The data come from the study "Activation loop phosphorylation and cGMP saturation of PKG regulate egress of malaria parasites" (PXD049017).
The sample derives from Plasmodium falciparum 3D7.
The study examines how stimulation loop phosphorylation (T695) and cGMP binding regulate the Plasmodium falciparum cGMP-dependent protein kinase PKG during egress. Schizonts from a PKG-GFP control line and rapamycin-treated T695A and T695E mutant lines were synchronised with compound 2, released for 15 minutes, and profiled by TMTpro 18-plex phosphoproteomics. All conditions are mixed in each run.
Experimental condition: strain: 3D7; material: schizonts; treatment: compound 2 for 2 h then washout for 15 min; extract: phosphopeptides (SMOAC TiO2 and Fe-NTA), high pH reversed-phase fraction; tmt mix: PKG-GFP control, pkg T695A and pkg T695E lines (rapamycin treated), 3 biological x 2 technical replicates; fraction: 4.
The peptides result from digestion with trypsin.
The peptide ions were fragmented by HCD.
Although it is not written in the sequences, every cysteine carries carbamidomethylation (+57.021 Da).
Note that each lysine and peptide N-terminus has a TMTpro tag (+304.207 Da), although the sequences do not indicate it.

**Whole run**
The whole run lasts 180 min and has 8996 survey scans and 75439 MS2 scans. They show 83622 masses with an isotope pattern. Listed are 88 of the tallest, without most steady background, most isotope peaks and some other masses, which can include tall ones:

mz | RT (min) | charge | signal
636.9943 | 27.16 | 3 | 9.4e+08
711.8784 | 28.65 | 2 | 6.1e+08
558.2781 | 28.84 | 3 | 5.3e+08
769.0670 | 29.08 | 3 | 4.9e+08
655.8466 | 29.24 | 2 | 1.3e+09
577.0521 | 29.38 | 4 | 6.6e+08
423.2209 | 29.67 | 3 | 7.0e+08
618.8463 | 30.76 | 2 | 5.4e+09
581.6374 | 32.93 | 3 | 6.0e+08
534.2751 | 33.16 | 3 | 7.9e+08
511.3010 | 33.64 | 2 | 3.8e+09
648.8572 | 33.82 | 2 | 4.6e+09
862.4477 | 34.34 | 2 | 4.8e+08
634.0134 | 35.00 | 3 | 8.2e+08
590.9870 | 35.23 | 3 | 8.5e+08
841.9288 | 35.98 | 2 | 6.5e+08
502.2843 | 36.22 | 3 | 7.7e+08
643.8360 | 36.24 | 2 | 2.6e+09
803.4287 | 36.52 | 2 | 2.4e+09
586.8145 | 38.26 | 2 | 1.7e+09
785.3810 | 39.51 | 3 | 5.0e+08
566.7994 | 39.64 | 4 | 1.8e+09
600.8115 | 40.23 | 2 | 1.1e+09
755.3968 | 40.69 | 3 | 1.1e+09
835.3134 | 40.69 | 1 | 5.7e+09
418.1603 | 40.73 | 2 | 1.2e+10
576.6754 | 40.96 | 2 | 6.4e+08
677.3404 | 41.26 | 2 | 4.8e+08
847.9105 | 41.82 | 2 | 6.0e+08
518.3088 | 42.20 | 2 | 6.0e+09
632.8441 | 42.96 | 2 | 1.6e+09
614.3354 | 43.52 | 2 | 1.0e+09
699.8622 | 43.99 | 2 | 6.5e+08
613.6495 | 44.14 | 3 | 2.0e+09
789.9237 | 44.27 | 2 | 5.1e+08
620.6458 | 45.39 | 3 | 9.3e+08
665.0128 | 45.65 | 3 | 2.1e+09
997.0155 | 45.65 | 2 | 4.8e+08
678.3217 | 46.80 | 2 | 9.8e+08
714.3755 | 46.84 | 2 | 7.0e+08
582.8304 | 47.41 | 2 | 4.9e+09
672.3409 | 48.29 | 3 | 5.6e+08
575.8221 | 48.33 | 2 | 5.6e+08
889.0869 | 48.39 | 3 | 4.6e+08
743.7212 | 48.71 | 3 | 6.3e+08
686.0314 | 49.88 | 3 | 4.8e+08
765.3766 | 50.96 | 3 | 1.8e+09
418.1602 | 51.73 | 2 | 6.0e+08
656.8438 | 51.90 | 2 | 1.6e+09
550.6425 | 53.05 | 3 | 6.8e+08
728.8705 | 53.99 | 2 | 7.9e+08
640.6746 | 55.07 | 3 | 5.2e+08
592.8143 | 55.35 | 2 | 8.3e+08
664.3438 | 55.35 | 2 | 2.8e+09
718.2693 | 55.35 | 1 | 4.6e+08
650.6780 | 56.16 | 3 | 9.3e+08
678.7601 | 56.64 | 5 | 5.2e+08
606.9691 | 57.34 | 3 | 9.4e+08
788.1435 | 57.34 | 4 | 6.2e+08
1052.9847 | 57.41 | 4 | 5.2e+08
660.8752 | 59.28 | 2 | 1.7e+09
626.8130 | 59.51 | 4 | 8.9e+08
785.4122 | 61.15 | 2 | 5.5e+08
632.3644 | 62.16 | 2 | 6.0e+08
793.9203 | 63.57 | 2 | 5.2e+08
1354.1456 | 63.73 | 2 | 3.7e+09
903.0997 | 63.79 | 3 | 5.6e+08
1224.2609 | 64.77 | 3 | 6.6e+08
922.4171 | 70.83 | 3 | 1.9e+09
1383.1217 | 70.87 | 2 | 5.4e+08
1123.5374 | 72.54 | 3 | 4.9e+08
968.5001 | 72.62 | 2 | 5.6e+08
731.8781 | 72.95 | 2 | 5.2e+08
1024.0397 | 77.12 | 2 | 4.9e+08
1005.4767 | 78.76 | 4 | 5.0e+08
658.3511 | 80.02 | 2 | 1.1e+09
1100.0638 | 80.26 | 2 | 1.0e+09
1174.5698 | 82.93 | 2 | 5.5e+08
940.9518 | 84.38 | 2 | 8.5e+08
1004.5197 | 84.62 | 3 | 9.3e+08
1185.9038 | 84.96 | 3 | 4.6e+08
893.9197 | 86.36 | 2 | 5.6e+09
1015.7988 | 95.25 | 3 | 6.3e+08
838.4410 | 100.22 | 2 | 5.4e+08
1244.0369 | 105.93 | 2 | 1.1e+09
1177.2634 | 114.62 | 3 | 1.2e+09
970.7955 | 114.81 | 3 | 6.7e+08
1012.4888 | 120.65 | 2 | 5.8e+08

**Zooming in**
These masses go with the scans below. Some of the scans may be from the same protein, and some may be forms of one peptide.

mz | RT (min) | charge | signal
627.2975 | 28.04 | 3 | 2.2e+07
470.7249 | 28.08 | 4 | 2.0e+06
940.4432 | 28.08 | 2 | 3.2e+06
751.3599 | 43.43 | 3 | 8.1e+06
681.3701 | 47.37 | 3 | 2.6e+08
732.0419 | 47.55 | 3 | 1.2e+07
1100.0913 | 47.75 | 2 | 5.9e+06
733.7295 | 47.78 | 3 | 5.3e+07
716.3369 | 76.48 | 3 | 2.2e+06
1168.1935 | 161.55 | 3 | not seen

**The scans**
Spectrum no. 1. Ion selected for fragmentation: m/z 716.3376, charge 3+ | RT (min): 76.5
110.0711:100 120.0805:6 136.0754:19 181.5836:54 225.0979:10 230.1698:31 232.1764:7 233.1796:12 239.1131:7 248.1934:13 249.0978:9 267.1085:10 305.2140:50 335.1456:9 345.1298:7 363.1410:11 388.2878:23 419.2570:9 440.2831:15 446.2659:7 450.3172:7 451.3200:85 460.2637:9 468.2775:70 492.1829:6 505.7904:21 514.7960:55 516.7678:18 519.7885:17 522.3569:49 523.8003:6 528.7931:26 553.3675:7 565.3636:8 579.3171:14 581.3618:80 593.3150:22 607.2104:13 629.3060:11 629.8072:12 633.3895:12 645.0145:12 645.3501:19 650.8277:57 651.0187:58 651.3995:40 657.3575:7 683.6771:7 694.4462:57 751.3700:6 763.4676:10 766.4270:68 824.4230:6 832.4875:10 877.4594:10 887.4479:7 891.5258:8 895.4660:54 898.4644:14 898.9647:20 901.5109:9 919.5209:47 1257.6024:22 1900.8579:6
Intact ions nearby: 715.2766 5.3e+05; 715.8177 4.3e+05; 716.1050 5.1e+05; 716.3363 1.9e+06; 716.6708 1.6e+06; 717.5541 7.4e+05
Candidate: YILS[Phospho]S[Phospho]SHEDEAK (prob. 0.40); YILSS[Phospho]S[Phospho]HEDEAK (prob. 0.30); YILS[Phospho]SS[Phospho]HEDEAK (prob. 0.25)
The site of the modification is ambiguous.
Peak identities (top candidate): y1 +K (451.3200); y2 +A (522.3569); y3 +E (651.3995); y4 +D (766.4270); y5 +E (895.4660); y6++ +H (516.7678); b1 +Y (468.2775); b2 +I (581.3618); b3 +L (694.4462); y3-H2O (633.3895); y5-H2O (877.4594); b4-H3PO4 (763.4676); a1 (440.2831); a2 (553.3675); p-H3PO4+++ (683.6771); int. SH (225.0979); int. HE-CO (239.1131); int. HE-H2O (249.0978); int. HE (267.1085); imm H (110.0711); imm Y (136.0754); whole tag (305.2140)

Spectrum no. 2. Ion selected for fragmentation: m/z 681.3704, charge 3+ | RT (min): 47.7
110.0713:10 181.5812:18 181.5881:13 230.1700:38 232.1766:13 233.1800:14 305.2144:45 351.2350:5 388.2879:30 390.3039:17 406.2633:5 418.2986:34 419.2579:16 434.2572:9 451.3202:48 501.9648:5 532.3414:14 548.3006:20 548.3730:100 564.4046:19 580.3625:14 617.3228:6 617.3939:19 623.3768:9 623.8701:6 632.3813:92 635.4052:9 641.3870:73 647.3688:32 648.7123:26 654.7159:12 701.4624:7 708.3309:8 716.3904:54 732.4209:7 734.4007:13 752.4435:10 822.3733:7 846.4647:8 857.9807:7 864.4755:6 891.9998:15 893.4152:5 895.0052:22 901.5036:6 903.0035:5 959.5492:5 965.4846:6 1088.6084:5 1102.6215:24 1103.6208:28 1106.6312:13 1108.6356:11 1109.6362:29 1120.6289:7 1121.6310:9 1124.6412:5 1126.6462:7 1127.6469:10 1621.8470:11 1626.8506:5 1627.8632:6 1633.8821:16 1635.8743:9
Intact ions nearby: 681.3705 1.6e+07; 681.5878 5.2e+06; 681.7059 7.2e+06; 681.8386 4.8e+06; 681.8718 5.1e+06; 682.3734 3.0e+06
Candidate: EKISNS[Phospho]DEK (prob. 0.50); EKIS[Phospho]NSDEK (prob. 0.40)
The site of the modification is ambiguous.
Peak identities (top candidate): y1 +K (451.3202); y2 +E (580.3625); b1 +E (434.2572); y6-H3PO4 (965.4846); a1 (406.2633); p-H3PO4+++ (648.7123); whole tag (305.2144)

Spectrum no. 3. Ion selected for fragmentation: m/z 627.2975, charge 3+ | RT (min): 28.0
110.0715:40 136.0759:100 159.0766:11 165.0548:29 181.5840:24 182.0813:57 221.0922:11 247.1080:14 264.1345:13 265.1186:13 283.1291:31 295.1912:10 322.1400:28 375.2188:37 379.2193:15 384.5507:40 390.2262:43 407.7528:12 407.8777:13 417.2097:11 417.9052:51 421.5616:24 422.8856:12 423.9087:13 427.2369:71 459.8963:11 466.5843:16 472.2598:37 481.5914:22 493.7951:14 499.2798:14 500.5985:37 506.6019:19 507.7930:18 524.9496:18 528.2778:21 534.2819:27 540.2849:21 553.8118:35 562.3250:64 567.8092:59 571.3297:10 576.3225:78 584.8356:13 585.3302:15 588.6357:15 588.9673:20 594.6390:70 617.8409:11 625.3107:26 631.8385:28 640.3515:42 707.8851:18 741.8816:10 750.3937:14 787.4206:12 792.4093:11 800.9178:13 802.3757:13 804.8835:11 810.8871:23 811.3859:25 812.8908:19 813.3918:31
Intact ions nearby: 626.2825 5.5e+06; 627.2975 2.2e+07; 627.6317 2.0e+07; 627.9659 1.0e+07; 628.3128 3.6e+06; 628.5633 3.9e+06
Candidate: QRS[Phospho]REAHQYGTY (prob. 0.99)
Peak identities: y1 +Y (182.0813); y2 +T (283.1291); b2++ +QR (295.1912); b7++ (625.3107); y2-H2O (265.1186); y3-H2O (322.1400); b4-H3PO4++ (407.7528); b6-H3PO4++ (507.7930); b7-H3PO4++ (576.3225); b8-H3PO4++ (640.3515); b10-H3PO4++ (750.3937); b11-H3PO4++ (800.9178); p-H3PO4+++ (594.6390); imm H (110.0715); imm Y (136.0759)

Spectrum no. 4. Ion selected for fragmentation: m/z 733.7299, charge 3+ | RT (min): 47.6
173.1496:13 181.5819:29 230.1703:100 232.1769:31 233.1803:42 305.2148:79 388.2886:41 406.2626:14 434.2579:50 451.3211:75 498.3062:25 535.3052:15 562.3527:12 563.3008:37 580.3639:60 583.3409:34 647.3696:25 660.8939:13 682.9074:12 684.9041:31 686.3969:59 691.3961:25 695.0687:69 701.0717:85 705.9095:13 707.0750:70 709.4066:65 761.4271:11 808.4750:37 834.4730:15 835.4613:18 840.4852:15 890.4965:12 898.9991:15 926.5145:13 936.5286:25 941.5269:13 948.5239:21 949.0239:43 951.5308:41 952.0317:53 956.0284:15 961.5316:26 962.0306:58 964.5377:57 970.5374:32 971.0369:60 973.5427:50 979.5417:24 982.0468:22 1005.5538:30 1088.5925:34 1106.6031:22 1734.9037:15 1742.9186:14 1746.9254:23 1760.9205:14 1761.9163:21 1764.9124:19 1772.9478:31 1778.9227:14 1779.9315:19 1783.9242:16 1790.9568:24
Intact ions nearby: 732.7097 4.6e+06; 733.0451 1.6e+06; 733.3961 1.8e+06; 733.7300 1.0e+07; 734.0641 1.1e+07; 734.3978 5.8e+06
Candidate: EEKTS[Phospho]QVEEK (prob. 0.90); EEKT[Phospho]SQVEEK (prob. 0.05)
The site of the modification is ambiguous.
Peak identities (top candidate): y1 +K (451.3211); y2 +E (580.3639); y3 +E (709.4066); y4 +V (808.4750); y5 +Q (936.5286); b1 +E (434.2579); b2 +E (563.3008); b3++ +K (498.3062); y2-H2O (562.3527); y3-H2O (691.3961); y6-H3PO4 (1005.5538); y7-H3PO4 (1106.6031); y9-H3PO4++ (834.4730); b5-H3PO4++ (583.3409); b6-H3PO4++ (647.3696); b8-H3PO4++ (761.4271); a1 (406.2626); a2 (535.3052); p-H3PO4+++ (701.0717); whole tag (305.2148)

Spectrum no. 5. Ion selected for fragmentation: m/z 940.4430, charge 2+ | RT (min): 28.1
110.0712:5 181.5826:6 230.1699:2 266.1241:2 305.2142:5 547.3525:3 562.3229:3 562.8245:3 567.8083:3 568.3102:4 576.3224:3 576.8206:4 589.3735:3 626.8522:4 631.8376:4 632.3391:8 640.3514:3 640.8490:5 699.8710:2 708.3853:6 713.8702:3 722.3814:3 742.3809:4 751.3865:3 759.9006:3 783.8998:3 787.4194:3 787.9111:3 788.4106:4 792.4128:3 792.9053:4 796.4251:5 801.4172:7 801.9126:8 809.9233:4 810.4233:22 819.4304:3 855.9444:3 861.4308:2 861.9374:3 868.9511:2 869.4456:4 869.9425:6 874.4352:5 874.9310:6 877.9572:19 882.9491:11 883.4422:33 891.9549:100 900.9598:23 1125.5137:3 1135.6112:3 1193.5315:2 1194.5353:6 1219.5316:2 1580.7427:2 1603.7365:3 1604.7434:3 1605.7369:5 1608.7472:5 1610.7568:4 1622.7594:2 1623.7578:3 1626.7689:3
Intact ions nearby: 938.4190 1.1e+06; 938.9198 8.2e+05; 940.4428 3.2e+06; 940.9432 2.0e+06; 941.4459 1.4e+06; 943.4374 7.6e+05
Candidate: QRS[Phospho]REAHQYGTY (prob. 0.80); QRSREAHQYGTY[Phospho] (prob. 0.10)
The site of the modification is ambiguous.
Peak identities (top candidate): b2 +QR (589.3735); y10-H3PO4 (1193.5315); b7-H3PO4++ (576.3224); b8-H3PO4++ (640.3514); b10-NH3 (1580.7427); imm H (110.0712); whole tag (305.2142); b7-H3PO4++ 13C (576.8206)

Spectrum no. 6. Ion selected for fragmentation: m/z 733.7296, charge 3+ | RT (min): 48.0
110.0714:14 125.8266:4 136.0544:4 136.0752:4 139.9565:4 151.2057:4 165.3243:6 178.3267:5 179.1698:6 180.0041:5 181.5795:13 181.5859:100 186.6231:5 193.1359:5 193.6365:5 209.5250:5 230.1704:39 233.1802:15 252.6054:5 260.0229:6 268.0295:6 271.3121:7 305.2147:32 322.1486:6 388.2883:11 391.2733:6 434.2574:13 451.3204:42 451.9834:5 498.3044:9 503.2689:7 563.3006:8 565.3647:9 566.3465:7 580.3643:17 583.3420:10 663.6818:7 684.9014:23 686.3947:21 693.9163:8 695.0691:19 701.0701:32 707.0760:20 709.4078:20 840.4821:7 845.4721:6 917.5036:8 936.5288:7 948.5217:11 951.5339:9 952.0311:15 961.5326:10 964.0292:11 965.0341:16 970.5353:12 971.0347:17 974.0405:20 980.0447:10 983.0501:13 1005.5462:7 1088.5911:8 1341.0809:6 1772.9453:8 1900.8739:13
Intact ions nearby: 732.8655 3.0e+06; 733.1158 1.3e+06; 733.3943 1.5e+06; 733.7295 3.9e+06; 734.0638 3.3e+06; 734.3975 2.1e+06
Same precursor as scan 4 and at about the same time. Shared peaks include scan 4's b1, b2, b3++, y1, y2, y3 and y5.
Candidate: EEKTS[Phospho]QVEEK (prob. 0.90); EEKT[Phospho]SQVEEK (prob. 0.10)
The site of the modification is ambiguous.
Peak identities (top candidate): y1 +K (451.3204); y2 +E (580.3643); y3 +E (709.4078); y5 +QV (936.5288); b1 +E (434.2574); b2 +E (563.3006); b3++ +K (498.3044); y6-H3PO4 (1005.5462); b5-H3PO4++ (583.3420); p-H3PO4+++ (701.0701); whole tag (305.2147)

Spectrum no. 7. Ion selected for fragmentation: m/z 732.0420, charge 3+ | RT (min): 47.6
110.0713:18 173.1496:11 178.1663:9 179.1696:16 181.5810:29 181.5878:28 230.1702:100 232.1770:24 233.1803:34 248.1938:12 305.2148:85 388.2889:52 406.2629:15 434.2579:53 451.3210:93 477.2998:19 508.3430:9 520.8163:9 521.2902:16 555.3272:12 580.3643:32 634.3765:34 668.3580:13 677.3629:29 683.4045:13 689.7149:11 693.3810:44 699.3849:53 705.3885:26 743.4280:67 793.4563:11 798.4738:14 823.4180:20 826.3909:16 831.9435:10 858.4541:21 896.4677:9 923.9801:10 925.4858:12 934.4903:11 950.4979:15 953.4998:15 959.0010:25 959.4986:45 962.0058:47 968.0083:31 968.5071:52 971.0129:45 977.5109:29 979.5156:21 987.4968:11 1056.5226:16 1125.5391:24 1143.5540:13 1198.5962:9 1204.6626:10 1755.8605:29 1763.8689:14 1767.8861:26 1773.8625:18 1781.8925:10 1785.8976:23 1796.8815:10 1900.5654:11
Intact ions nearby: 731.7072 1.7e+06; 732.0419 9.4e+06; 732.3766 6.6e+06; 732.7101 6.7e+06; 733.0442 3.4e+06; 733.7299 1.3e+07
Candidate: ESKSS[Phospho]EDYEK (prob. 0.98)
Peak identities: y1 +K (451.3210); y2 +E (580.3643); y3 +Y (743.4280); y4 +D (858.4541); y5 +E (987.4968); b1 +E (434.2579); b2 +S (521.2902); b3++ +K (477.2998); b4++ +S (520.8163); y6-H3PO4 (1056.5226); y7-H3PO4 (1143.5540); y9-H3PO4++ (831.9435); b5-H3PO4++ (555.3272); b7-H3PO4++ (677.3629); b9-H3PO4++ (823.4180); a1 (406.2629); p-H3PO4+++ (699.3849); whole tag (305.2148)

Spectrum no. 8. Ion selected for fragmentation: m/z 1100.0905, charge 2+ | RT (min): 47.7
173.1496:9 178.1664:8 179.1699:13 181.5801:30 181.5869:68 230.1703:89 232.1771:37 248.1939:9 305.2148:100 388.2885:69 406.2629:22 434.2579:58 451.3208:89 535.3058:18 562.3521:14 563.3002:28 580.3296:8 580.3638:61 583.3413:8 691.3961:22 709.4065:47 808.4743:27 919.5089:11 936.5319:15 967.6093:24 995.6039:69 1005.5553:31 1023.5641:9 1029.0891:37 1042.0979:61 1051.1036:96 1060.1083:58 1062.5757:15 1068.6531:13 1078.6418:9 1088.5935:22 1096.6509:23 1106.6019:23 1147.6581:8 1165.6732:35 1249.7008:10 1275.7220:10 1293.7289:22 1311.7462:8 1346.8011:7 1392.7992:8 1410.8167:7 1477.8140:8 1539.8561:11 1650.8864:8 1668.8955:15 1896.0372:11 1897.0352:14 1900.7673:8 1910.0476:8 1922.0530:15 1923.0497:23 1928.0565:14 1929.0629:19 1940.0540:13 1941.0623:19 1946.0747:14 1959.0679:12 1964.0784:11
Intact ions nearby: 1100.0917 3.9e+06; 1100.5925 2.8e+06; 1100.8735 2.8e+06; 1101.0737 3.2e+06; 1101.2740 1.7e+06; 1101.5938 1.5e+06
The same neutral mass as scan 6, at another charge and at about the same time. Recurring here: scan 6's b1, b2, y1, y2, y3 and y5.
Candidate: EEKTS[Phospho]QVEEK (prob. 0.98)
Peak identities: y1 +K (451.3208); y2 +E (580.3638); y3 +E (709.4065); y4 +V (808.4743); y5 +Q (936.5319); b1 +E (434.2579); b2 +E (563.3002); b3 +K (995.6039); b4 +T (1096.6509); y2-H2O (562.3521); y3-H2O (691.3961); y5-NH3 (919.5089); y6-H3PO4 (1005.5553); y7-H3PO4 (1106.6019); b4-H2O (1078.6418); b5-H3PO4 (1165.6732); b5-H3PO4++ (583.3413); b6-H3PO4 (1293.7289); b7-H3PO4 (1392.7992); b9-H3PO4 (1650.8864); a1 (406.2629); a2 (535.3058); a3 (967.6093); a4 (1068.6531); p-H3PO4++ (1051.1036); whole tag (305.2148)

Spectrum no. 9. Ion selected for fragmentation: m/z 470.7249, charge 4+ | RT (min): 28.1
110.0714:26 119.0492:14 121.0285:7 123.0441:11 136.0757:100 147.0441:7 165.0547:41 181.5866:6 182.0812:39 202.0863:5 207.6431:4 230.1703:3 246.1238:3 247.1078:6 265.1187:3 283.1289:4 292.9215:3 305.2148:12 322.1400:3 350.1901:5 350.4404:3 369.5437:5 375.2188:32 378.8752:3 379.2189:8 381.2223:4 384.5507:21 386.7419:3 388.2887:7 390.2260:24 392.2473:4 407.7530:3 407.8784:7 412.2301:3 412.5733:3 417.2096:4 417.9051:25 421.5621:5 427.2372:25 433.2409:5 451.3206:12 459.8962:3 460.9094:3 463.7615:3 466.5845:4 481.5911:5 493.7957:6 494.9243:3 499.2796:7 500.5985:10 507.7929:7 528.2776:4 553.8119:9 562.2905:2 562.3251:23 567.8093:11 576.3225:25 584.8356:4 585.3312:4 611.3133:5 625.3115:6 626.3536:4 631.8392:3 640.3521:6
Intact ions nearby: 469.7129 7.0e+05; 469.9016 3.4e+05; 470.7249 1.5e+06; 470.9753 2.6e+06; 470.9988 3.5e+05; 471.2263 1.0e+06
The same neutral mass as scan 3, at another charge and at about the same time. Shared peaks include scan 3's b7++, y1 and y2.
Candidate: QRS[Phospho]REAHQYGTY (prob. 0.99)
Peak identities: y1 +Y (182.0812); y2 +T (283.1289); b7++ (625.3115); b7+++ (417.2096); b8+++ +Q (459.8962); y2-H2O (265.1187); y3-H2O (322.1400); b4-H3PO4++ (407.7530); b6-H3PO4++ (507.7929); b7-H3PO4++ (576.3225); b8-H3PO4++ (640.3521); imm H (110.0714); imm Y (136.0757); whole tag (305.2148)

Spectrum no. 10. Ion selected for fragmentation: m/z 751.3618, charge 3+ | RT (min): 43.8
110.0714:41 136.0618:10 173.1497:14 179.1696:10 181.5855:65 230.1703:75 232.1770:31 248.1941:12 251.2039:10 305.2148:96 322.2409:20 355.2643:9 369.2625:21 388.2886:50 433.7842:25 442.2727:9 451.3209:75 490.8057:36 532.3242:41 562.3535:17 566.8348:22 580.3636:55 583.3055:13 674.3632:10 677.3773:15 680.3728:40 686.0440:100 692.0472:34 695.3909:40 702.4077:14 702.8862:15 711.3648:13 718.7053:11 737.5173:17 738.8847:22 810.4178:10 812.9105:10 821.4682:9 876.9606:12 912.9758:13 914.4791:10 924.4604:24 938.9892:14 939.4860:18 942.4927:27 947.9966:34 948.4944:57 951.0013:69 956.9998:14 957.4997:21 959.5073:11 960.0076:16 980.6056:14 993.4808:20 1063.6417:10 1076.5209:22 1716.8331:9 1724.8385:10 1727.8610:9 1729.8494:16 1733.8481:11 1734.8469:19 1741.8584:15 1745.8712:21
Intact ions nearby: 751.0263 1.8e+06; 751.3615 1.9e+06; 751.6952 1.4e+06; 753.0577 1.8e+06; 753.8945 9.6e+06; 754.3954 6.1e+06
Candidate: KENT[Phospho]S[Phospho]NDDEK (prob. 0.99)
Peak identities: y1 +K (451.3209); y2 +E (580.3636); y3 +D (695.3909); y4 +D (810.4178); y5 +N (924.4604); b1 +K (737.5173); b1++ (369.2625); b2++ +E (433.7842); b3 +N (980.6056); b3++ (490.8057); y2-H2O (562.3535); y3-H2O (677.3773); y6-H3PO4 (993.4808); b4-H3PO4 (1063.6417); b4-H3PO4++ (532.3242); p-H3PO4+++ (718.7053); whole tag (305.2148)

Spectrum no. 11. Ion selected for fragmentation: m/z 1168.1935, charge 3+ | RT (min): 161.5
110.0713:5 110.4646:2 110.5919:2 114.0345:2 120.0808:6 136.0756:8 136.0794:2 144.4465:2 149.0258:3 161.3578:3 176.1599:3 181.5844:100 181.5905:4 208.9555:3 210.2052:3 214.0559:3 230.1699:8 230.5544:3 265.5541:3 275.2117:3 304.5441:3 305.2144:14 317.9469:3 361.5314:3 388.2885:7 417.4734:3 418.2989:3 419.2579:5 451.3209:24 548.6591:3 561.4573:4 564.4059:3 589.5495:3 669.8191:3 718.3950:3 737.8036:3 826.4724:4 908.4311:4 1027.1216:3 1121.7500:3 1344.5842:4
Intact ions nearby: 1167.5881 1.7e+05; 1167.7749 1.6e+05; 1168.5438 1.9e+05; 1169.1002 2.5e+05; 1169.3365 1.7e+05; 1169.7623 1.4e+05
Candidate: none found

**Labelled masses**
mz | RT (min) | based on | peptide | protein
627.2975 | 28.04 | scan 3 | QRS[Phospho]REAHQYGTY | Uncharacterized protein (C0H4U5)
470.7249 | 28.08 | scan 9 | QRS[Phospho]REAHQYGTY | Uncharacterized protein (C0H4U5)
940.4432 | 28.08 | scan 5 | QRS[Phospho]REAHQYGTY (site uncertain) | Uncharacterized protein (C0H4U5)
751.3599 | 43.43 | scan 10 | KENT[Phospho]S[Phospho]NDDEK | Uncharacterized protein (A0A144A2Q6)
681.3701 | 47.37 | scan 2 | EKISNS[Phospho]DEK (site uncertain) | Uncharacterized protein (A0A144A2Q6)
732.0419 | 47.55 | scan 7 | ESKSS[Phospho]EDYEK | Uncharacterized protein (A0A144A2Q6)
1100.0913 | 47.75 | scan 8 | EEKTS[Phospho]QVEEK | Uncharacterized protein (A0A144A2Q6)
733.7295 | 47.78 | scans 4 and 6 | EEKTS[Phospho]QVEEK (site uncertain) | Uncharacterized protein (A0A144A2Q6)
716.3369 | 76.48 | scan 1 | YILS[Phospho]S[Phospho]SHEDEAK (site uncertain) | Uncharacterized protein (A0A144A2Q6)
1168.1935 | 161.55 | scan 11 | not assigned | -

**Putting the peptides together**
- Scans 1, 2, 4, 6, 7, 8 and 10: 5 peptides of Uncharacterized protein (PF3D7_1467600, A0A144A2Q6). These scans cover residues 251-259, 372-393, 494-503 and 968-977 of its 2104 residues.